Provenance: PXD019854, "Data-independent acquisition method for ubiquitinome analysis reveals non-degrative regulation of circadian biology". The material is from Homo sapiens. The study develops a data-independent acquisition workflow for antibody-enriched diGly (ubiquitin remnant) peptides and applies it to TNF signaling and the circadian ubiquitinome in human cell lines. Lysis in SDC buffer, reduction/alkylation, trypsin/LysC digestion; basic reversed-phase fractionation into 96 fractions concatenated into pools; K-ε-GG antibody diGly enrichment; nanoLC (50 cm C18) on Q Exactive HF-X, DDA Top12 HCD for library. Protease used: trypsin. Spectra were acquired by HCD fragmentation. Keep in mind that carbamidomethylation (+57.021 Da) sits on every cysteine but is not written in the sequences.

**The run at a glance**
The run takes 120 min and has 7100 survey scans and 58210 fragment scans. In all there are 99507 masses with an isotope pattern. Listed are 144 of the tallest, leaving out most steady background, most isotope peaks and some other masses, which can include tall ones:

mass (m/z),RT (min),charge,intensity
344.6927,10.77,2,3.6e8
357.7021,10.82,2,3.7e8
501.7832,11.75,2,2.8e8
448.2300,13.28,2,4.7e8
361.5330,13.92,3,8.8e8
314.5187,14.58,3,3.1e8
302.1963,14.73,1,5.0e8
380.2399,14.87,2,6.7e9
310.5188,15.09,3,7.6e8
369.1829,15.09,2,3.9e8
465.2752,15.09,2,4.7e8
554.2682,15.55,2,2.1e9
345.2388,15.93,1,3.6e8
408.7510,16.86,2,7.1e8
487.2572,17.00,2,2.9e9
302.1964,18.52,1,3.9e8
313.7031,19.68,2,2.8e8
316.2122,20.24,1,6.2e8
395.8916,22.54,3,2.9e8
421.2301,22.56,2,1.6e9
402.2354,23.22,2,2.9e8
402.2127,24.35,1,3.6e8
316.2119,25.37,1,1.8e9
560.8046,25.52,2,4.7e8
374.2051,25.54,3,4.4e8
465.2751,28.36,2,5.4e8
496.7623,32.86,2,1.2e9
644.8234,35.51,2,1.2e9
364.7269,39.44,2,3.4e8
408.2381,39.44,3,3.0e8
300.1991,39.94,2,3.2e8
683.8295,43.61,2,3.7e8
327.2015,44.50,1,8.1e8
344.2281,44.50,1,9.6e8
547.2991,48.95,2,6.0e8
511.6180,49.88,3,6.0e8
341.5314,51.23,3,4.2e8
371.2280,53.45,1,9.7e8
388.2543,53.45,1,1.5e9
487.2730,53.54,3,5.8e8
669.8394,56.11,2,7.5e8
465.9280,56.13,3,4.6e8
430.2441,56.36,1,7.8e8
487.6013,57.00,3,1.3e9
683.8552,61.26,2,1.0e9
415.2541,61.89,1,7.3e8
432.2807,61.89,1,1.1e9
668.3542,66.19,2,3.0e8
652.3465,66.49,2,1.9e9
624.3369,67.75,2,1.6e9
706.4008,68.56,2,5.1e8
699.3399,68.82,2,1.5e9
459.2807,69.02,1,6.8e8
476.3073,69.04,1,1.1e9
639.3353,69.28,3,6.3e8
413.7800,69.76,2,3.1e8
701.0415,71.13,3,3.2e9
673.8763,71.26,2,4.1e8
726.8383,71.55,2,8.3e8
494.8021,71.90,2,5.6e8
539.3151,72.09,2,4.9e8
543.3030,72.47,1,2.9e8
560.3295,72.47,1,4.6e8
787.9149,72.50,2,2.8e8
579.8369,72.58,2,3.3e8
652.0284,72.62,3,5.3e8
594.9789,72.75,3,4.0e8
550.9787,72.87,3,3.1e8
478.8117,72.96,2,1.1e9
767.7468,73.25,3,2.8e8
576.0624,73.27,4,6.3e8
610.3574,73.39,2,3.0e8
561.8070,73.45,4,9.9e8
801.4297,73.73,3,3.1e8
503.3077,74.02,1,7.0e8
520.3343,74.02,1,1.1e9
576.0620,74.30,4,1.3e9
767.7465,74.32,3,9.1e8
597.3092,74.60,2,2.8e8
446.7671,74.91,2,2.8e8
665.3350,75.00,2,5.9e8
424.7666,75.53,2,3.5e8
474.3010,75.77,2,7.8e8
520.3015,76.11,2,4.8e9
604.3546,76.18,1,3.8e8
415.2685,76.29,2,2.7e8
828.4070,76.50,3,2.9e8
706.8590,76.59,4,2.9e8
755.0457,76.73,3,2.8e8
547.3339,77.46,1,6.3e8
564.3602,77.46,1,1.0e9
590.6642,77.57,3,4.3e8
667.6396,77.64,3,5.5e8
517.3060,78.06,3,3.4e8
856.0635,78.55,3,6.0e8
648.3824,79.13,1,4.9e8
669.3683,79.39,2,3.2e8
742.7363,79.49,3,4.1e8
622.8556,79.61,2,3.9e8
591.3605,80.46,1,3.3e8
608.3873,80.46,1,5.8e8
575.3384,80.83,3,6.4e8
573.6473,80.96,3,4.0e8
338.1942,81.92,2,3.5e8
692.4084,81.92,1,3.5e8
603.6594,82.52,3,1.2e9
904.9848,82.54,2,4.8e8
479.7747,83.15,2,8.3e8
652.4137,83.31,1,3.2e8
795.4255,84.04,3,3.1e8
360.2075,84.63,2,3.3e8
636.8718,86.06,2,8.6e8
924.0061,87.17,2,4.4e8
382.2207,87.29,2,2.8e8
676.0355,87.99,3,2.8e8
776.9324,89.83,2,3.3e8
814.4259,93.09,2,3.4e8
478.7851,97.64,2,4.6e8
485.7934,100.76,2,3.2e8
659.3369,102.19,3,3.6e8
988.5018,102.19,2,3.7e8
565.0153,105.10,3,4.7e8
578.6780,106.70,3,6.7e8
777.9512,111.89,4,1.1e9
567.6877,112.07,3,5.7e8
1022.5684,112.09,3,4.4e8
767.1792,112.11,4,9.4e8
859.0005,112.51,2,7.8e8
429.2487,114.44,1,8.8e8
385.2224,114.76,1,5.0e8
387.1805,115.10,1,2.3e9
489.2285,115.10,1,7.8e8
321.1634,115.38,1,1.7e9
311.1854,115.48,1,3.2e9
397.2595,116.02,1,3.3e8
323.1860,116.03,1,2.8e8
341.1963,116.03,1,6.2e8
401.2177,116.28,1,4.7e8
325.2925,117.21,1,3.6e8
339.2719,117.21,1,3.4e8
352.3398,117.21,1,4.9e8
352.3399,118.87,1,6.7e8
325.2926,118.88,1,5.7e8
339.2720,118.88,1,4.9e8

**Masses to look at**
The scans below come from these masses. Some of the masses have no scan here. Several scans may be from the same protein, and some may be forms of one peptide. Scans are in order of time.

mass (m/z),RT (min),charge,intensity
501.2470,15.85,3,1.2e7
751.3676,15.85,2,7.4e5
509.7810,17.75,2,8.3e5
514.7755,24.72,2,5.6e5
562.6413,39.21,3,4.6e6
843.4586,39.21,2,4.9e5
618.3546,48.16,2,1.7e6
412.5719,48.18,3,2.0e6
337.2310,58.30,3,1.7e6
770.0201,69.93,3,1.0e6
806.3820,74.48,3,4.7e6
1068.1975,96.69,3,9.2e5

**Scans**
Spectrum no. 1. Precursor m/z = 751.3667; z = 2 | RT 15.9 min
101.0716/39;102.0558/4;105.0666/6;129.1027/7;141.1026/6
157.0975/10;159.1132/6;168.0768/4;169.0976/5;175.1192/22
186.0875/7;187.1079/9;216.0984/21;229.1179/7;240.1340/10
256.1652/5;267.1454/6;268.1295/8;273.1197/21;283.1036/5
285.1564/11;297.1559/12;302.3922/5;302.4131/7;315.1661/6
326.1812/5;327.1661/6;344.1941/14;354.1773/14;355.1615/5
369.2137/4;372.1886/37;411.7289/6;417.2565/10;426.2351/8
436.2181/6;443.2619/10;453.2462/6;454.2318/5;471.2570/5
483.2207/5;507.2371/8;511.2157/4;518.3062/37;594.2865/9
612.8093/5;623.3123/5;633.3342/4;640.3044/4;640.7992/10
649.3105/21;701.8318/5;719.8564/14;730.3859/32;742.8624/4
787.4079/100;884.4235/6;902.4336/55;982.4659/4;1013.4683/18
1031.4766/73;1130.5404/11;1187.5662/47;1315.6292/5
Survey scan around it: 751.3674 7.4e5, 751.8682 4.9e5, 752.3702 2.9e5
Matched peaks:
175.1192: y1
417.2565: y2
518.3062: y3
633.3342: y4
730.3859: y5
787.4079: y6
902.4336: y7
1031.4766: y8
1130.5404: y9
1187.5662: y10
594.2865: y10^2
1315.6292: y11
701.8318: y12^2
187.1079: b2
315.1661: b3
372.1886: b4
471.2570: b5
884.4235: y7-H2O
1013.4683: y8-H2O
507.2371: y8-H2O^2
649.3105: y11-H2O^2
169.0976: b2-H2O
297.1559: b3-H2O
354.1773: b4-H2O
355.1615: b4-NH3
453.2462: b5-H2O
454.2318: b5-NH3
159.1132: a2
344.1941: a4
443.2619: a5
129.1027: internal-GV-CO
157.0975: internal-GV
186.0875: internal-QG
216.0984: internal-SQ
229.1179: internal-VE
273.1197: internal-SQG
285.1564: internal-QGV
101.0716: immonium Q
102.0558: immonium E
First choice: VSQGVEDGPDTK(+114.04)R (very high, 99%)
Source protein: SUMO-activating enzyme subunit 1 (SAE1, Q9UBE0)

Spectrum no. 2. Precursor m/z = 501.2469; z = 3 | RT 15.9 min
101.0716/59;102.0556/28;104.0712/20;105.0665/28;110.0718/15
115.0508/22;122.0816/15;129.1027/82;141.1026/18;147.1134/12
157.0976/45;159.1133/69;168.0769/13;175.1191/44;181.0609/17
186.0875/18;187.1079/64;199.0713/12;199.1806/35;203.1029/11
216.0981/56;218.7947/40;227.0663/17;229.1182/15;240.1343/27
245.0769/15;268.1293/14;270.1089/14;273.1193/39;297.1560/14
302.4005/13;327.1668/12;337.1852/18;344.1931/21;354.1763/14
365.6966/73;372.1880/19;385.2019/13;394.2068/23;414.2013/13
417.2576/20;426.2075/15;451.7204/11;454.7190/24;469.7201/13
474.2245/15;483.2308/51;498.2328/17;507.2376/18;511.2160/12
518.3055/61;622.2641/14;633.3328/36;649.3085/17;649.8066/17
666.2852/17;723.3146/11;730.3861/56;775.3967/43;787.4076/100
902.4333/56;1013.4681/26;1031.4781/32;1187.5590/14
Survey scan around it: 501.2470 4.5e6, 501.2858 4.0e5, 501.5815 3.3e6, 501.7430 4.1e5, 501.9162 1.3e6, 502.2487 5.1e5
The same neutral mass as scan 1, at another charge and at about the same time. The peaks in common include that scan's y2, y3, y4, y5, y6, y7, y8 and y10.
Matched peaks:
175.1191: y1
417.2576: y2
518.3055: y3
633.3328: y4
730.3861: y5
365.6966: y5^2
787.4076: y6
394.2068: y6^2
902.4333: y7
451.7204: y7^2
1031.4781: y8
1187.5590: y10
187.1079: b2
372.1880: b4
385.2019: y6-H2O^2
1013.4681: y8-H2O
507.2376: y8-H2O^2
649.3085: y11-H2O^2
649.8066: y11-NH3^2
297.1560: b3-H2O
354.1763: b4-H2O
159.1133: a2
344.1931: a4
129.1027: internal-GV-CO
157.0976: internal-GV
186.0875: internal-QG
216.0981: internal-SQ
227.0663: internal-ED-H2O
229.1182: internal-VE
245.0769: internal-ED
270.1089: internal-DGP
273.1193: internal-SQG
414.2013: internal-QGVE
101.0716: immonium Q
102.0556: immonium E
First choice: VSQGVEDGPDTK(+114.04)R (very high, 99%)
Source protein: SUMO-activating enzyme subunit 1 (SAE1, Q9UBE0)

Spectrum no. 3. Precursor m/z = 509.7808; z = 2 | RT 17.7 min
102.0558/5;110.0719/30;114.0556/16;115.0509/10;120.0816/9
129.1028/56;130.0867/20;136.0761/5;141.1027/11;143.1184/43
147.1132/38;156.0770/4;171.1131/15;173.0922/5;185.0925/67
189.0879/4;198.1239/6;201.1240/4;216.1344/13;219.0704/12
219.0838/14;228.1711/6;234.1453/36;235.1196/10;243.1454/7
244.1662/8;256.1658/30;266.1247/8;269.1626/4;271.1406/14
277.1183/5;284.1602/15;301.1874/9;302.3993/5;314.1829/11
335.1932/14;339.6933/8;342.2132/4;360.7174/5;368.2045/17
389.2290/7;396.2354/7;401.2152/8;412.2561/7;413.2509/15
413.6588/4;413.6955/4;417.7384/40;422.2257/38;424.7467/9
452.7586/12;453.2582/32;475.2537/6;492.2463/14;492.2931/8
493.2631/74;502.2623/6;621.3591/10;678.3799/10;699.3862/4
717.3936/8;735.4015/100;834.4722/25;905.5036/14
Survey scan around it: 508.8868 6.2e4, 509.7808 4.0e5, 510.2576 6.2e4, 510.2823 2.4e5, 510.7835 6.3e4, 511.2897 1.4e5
Matched peaks:
147.1132: y1
234.1453: y2
335.1932: y3
422.2257: y4
493.2631: y5
735.4015: y6
368.2045: y6^2
834.4722: y7
417.7384: y7^2
905.5036: y8
453.2582: y8^2
114.0556: b1
185.0925: b2
284.1602: b3
129.1028: y1-H2O
130.0867: y1-NH3
216.1344: y2-H2O
475.2537: y5-H2O
717.3936: y6-H2O
256.1658: a3
143.1184: internal-AV-CO
171.1131: internal-AV
189.0879: internal-ST
314.1829: internal-K(+114.04)A
342.2132: internal-VK(+114.04)
401.2152: internal-K(+114.04)AS
413.2509: internal-AVK(+114.04)
502.2623: internal-K(+114.04)AST
First choice: (+42.01)-AAVK(+114.04)ASTSK (very high, 99%)
Source protein: Gem-associated protein 8 (GEMIN8, Q9NWZ8)

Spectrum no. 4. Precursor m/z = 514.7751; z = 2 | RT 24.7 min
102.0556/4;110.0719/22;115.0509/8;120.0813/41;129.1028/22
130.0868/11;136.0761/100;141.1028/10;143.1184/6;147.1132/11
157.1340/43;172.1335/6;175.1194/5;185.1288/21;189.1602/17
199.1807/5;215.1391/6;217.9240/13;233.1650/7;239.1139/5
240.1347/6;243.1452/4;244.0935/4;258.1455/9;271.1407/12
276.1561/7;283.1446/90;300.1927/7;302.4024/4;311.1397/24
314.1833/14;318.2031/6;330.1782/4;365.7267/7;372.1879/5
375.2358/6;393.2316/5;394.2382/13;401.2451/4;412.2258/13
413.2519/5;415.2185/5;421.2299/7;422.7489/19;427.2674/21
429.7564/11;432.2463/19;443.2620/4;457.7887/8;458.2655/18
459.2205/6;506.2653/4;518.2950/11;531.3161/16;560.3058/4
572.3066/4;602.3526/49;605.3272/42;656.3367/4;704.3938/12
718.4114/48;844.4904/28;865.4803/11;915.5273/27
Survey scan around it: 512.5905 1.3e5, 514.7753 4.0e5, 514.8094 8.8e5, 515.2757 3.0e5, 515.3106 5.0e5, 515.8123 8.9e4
Matched peaks:
147.1132: y1
276.1561: y2
518.2950: y3
605.3272: y4
718.4114: y5
865.4803: y6
311.1397: b2
129.1028: y1-H2O
130.0868: y1-NH3
258.1455: y2-H2O
283.1446: a2
506.2653: prec-NH3^2
330.1782: internal-SK(+114.04)
372.1879: internal-K(+114.04)E
443.2620: internal-ISK(+114.04)
459.2205: internal-SK(+114.04)E
572.3066: internal-ISK(+114.04)E
102.0556: immonium E
120.0813: immonium F
136.0761: immonium Y
First choice: YFISK(+114.04)EK (high, 90%); YFLSK(+114.04)EK (very low, 5%)
The I/L forms fit the peaks equally well.
Source protein: 1-phosphatidylinositol 4,5-bisphosphate phosphodiesterase epsilon-1 (PLCE1, Q9P212) (or a close relative)

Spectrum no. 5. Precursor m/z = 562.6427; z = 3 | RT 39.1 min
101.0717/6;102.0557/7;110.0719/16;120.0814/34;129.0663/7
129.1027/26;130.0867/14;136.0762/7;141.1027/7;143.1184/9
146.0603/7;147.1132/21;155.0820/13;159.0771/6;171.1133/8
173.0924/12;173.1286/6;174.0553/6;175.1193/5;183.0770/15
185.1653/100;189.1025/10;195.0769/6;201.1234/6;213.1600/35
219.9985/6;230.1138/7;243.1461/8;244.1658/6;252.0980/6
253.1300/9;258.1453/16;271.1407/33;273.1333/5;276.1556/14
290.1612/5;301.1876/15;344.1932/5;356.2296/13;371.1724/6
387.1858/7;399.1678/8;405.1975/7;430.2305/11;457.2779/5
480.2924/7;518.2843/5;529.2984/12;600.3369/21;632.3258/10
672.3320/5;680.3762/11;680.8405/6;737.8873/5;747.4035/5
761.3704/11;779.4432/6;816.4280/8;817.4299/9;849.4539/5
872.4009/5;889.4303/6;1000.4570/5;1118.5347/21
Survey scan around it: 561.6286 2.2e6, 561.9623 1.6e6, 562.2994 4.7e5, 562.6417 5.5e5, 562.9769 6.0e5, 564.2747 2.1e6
Matched peaks:
147.1132: y1
276.1556: y2
405.1975: y3
518.2843: y4
632.3258: y5
761.3704: y6
889.4303: y7
1118.5347: y9
680.8405: y10^2
213.1600: b2
129.1027: y1-H2O
130.0867: y1-NH3
258.1453: y2-H2O
387.1858: y3-H2O
872.4009: y7-NH3
1000.4570: y8-NH3
672.3320: y10-NH3^2
185.1653: a2
457.2779: internal-LK(+114.04)T
101.0717: immonium Q
102.0557: immonium E
First choice: IVLK(+114.04)TQQENLEEK (very high, 99%)
Source protein: 1-phosphatidylinositol 4,5-bisphosphate phosphodiesterase epsilon-1 (PLCE1, Q9P212)

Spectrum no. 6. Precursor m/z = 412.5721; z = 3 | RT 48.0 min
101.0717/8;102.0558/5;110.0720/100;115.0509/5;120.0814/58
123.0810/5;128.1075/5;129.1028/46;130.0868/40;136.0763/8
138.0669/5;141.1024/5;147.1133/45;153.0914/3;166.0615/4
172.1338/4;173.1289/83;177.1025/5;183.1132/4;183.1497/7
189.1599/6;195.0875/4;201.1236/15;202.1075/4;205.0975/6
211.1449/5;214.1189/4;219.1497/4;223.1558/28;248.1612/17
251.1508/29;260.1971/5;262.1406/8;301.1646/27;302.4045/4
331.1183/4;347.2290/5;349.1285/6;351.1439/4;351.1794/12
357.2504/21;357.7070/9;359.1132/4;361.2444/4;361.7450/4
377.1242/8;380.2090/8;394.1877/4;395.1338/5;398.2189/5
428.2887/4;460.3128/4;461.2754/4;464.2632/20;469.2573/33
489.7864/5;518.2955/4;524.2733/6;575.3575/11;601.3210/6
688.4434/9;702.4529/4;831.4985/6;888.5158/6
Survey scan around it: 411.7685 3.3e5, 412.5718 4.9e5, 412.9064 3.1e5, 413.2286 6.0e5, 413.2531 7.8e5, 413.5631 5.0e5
Matched peaks:
147.1133: y1
248.1612: y2
347.2290: y3
460.3128: y4
702.4529: y5
831.4985: y6
888.5158: y7
518.2955: y8^2
201.1236: b2
129.1028: y1-H2O
130.0868: y1-NH3
183.1132: b2-H2O
173.1289: a2
102.0558: immonium E
120.0814: immonium F
First choice: TVFGEK(+114.04)LVTK (very high, 99%)
Source protein: 1-phosphatidylinositol 4,5-bisphosphate phosphodiesterase epsilon-1 (PLCE1, Q9P212)
Likely interfering peptide: HLFAPLK (2+), giving b2 251.1508, y2 260.1971, y3 357.2504, b3 398.2189, y4 428.2887, b4 469.2573, y5 575.3575, y6 688.4434

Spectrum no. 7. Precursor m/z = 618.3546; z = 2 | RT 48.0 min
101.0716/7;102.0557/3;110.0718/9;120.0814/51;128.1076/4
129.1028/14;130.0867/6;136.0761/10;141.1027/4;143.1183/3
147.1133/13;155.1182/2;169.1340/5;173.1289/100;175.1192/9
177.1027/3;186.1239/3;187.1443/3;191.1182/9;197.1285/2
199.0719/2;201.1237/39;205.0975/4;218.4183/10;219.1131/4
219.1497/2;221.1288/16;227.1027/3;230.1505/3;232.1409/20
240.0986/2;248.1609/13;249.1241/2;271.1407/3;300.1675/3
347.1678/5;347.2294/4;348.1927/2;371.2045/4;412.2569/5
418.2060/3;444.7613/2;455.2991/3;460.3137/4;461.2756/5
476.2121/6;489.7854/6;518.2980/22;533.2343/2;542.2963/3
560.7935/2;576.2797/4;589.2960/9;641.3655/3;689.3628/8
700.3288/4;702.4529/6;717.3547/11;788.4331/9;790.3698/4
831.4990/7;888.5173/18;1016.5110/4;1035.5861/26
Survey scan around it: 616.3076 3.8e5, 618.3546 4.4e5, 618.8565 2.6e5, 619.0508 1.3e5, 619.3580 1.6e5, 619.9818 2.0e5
The same neutral mass as scan 6, in a different charge state and at about the same time. The peaks in common include scan 6's y1, y2, y3, y4, y5, y6, y7 and y8^2.
Matched peaks:
147.1133: y1
248.1609: y2
347.2294: y3
460.3137: y4
702.4529: y5
831.4990: y6
888.5173: y7
444.7613: y7^2
1035.5861: y8
518.2980: y8^2
201.1237: b2
348.1927: b3
129.1028: y1-H2O
130.0867: y1-NH3
230.1505: y2-H2O
173.1289: a2
177.1027: internal-FG-CO
205.0975: internal-FG
455.2991: internal-K(+114.04)LV
542.2963: internal-GEK(+114.04)L
576.2797: internal-FGEK(+114.04)
102.0557: immonium E
120.0814: immonium F
First choice: TVFGEK(+114.04)LVTK (very high, 99%)
Source protein: 1-phosphatidylinositol 4,5-bisphosphate phosphodiesterase epsilon-1 (PLCE1, Q9P212)

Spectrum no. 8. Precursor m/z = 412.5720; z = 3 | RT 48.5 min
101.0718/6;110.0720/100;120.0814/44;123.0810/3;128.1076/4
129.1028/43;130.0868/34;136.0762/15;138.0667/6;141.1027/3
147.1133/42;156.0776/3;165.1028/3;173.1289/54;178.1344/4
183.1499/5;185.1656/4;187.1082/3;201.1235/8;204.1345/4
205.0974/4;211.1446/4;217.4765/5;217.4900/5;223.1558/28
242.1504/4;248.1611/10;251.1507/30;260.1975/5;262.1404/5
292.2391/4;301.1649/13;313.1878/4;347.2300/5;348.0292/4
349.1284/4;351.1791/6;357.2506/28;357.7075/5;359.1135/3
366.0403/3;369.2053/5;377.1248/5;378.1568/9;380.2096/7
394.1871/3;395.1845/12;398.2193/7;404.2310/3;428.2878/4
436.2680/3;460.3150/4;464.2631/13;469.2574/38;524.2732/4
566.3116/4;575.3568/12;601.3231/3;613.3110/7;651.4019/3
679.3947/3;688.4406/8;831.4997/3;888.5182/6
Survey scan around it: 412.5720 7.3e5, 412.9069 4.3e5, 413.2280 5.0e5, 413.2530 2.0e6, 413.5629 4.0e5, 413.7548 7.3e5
The same precursor as scan 6. The peaks in common include scan 6's b2, y1, y2, y3, y4, y6 and y7.
Matched peaks:
147.1133: y1
248.1611: y2
347.2300: y3
460.3150: y4
831.4997: y6
888.5182: y7
201.1235: b2
129.1028: y1-H2O
130.0868: y1-NH3
173.1289: a2
120.0814: immonium F
First choice: TVFGEK(+114.04)LVTK (very high, 99%)
Source protein: 1-phosphatidylinositol 4,5-bisphosphate phosphodiesterase epsilon-1 (PLCE1, Q9P212)
Likely interfering peptide: HLFAPLK (2+), giving b2 251.1507, y2 260.1975, y3 357.2506, b3 398.2193, y4 428.2878, b4 469.2574, b5 566.3116, y5 575.3568, b6 679.3947, y6 688.4406

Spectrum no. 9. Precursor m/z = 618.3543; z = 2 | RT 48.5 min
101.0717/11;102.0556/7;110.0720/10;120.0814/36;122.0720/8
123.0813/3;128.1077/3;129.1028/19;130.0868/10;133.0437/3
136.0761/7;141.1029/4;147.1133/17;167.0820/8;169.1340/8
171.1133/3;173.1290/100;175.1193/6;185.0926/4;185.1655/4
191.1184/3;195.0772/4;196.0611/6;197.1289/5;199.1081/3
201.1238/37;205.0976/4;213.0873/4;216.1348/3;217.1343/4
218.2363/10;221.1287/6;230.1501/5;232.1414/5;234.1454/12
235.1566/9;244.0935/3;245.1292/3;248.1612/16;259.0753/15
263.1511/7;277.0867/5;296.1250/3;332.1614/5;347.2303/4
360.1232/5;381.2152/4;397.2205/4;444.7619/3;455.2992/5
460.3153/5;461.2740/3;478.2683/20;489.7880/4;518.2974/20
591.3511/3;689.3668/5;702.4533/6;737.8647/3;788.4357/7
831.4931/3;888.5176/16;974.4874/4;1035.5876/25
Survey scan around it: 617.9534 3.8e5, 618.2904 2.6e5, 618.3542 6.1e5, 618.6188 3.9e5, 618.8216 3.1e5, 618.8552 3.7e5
Same neutral mass as scan 8, in a different charge state and at about the same time. The peaks in common include that scan's b2, y1, y2, y3, y4, y6 and y7.
Matched peaks:
147.1133: y1
248.1612: y2
347.2303: y3
460.3153: y4
702.4533: y5
831.4931: y6
888.5176: y7
444.7619: y7^2
1035.5876: y8
518.2974: y8^2
201.1238: b2
129.1028: y1-H2O
130.0868: y1-NH3
230.1501: y2-H2O
173.1290: a2
205.0976: internal-FG
455.2992: internal-K(+114.04)LV
102.0556: immonium E
120.0814: immonium F
First choice: TVFGEK(+114.04)LVTK (very high, 99%)
Source protein: 1-phosphatidylinositol 4,5-bisphosphate phosphodiesterase epsilon-1 (PLCE1, Q9P212)

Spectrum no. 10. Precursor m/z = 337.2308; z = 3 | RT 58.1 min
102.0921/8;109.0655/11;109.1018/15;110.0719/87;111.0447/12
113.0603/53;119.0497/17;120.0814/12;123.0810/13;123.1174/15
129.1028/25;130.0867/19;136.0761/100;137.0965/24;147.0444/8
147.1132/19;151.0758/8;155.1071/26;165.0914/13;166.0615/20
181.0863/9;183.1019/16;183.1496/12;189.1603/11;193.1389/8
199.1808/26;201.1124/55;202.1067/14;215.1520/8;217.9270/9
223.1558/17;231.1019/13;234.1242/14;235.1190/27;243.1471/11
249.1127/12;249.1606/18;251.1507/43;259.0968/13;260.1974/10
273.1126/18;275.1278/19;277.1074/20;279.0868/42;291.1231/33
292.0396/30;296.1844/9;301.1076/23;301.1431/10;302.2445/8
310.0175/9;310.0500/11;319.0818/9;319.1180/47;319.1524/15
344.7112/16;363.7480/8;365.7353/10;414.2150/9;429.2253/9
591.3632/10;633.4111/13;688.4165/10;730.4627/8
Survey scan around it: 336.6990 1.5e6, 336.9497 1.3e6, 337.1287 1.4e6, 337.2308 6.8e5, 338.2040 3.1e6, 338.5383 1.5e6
Matched peaks: no assignments
First choice: unassigned

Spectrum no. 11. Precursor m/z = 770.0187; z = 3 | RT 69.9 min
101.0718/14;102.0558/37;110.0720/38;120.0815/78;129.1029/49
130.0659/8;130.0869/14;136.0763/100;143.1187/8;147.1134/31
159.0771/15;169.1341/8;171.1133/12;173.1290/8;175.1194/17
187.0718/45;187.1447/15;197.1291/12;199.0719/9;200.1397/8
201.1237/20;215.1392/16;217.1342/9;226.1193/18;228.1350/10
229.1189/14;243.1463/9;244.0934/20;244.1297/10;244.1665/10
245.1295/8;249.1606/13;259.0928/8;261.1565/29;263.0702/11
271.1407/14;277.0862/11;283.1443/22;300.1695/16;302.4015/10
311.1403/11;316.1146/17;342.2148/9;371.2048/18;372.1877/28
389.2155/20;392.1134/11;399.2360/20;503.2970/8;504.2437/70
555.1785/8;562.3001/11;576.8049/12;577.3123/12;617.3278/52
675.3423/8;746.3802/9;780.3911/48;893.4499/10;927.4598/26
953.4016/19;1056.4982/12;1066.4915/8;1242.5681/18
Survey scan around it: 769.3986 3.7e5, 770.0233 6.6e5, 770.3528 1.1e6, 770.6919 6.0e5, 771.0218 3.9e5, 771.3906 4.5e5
Matched peaks:
147.1134: y1
261.1565: y2
389.2155: y3
504.2437: y4
617.3278: y5
780.3911: y6
927.4598: y7
1056.4982: y8
1242.5681: y10
300.1695: b2
399.2360: b3
562.3001: b4
953.4016: b7
1066.4915: b8
129.1029: y1-H2O
130.0869: y1-NH3
243.1463: y2-H2O
244.1297: y2-NH3
371.2048: y3-H2O
372.1877: y3-NH3
283.1443: b2-NH3
143.1187: internal-LG-CO
159.0771: internal-GE-CO
171.1133: internal-LG
187.0718: internal-GE
201.1237: internal-LD-CO
229.1189: internal-LD
244.0934: internal-DQ
259.0928: internal-EE
263.0702: internal-DM(+15.99)
277.0862: internal-M(+15.99)E
311.1403: internal-FY
316.1146: internal-GEE
342.2148: internal-K(+114.04)V
392.1134: internal-DM(+15.99)E
555.1785: internal-YDM(+15.99)E
101.0718: immonium Q
102.0558: immonium E
120.0815: immonium F
136.0763: immonium Y
First choice: GK(+114.04)VYDM(+15.99)ELGEEFYLDQNK (very high, 99%)
Source protein: 1-phosphatidylinositol 4,5-bisphosphate phosphodiesterase epsilon-1 (PLCE1, Q9P212)

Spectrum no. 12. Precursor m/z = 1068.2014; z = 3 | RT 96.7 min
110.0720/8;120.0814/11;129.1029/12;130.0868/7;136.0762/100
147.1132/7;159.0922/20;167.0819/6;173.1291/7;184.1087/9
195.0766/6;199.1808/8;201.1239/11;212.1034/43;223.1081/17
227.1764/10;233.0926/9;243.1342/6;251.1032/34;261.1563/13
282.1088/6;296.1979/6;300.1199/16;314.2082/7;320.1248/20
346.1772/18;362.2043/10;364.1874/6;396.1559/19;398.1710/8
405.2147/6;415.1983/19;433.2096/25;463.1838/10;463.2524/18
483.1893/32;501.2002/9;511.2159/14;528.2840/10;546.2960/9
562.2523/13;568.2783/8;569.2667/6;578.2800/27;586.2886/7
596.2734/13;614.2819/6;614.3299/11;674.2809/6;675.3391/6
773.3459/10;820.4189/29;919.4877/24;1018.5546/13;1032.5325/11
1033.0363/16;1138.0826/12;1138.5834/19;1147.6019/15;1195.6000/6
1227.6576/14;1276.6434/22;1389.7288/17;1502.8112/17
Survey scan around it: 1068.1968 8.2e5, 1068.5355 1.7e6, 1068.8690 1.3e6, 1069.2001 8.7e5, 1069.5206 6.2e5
Matched peaks:
147.1132: y1
261.1563: y2
362.2043: y3
463.2524: y4
578.2800: y5
820.4189: y6
919.4877: y7
1018.5546: y8
1147.6019: y9
1276.6434: y10
1389.7288: y11
1502.8112: y12
1032.5325: y17^2
1138.0826: y19^2
251.1032: b2
501.2002: b4
614.2819: b5
129.1029: y1-H2O
130.0868: y1-NH3
233.0926: b2-H2O
396.1559: b3-H2O
483.1893: b4-H2O
596.2734: b5-H2O
223.1081: a2
586.2886: a5
173.1291: internal-SI-CO
184.1087: internal-NP-CO
199.1808: internal-IL-CO
201.1239: internal-SI
212.1034: internal-NP
227.1764: internal-IL
243.1342: internal-LE
282.1088: internal-PSD-H2O
296.1979: internal-SIL-H2O
300.1199: internal-PSD
314.2082: internal-SIL
346.1772: internal-YSI-H2O
364.1874: internal-YSI
463.1838: internal-PSDY
511.2159: internal-PNPSD
562.2523: internal-PSDYV
674.2809: internal-PNPSDY
675.3391: internal-PSDYVL
136.0762: immonium Y
1033.0363: y17^2 13C
1138.5834: y19^2 13C
First choice: YSYSILSNPNPSDYVLLEEVVK(+114.04)DTTNK (very high, 99%)
Source protein: 1-phosphatidylinositol 4,5-bisphosphate phosphodiesterase epsilon-1 (PLCE1, Q9P212)

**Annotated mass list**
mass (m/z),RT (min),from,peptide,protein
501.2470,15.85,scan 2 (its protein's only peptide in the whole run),VSQGVEDGPDTK(+114.04)R,SAE1 (rests on one peptide)
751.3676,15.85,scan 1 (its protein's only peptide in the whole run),VSQGVEDGPDTK(+114.04)R,SAE1 (rests on one peptide)
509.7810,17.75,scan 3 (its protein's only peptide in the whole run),(+42.01)-AAVK(+114.04)ASTSK,GEMIN8 (rests on one peptide)
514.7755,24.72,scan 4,YFISK(+114.04)EK,PLCE1 (or a close relative)
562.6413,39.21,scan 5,IVLK(+114.04)TQQENLEEK,PLCE1
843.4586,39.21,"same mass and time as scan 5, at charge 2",IVLK(+114.04)TQQENLEEK,PLCE1
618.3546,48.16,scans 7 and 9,TVFGEK(+114.04)LVTK,PLCE1
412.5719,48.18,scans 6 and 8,TVFGEK(+114.04)LVTK,PLCE1
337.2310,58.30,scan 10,unassigned,-
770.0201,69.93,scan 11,GK(+114.04)VYDM(+15.99)ELGEEFYLDQNK,PLCE1
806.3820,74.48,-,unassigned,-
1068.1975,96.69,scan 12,YSYSILSNPNPSDYVLLEEVVK(+114.04)DTTNK,PLCE1

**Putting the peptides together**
- Scans 4, 5, 6, 7, 8, 9, 11 and 12: 5 peptides of 1-phosphatidylinositol 4,5-bisphosphate phosphodiesterase epsilon-1 (PLCE1, Q9P212). These scans cover residues 1503-1512, 1638-1655, 2066-2072, 2107-2119 and 2174-2200 of its 2302 residues. 1 of the peptides could also come from a close relative.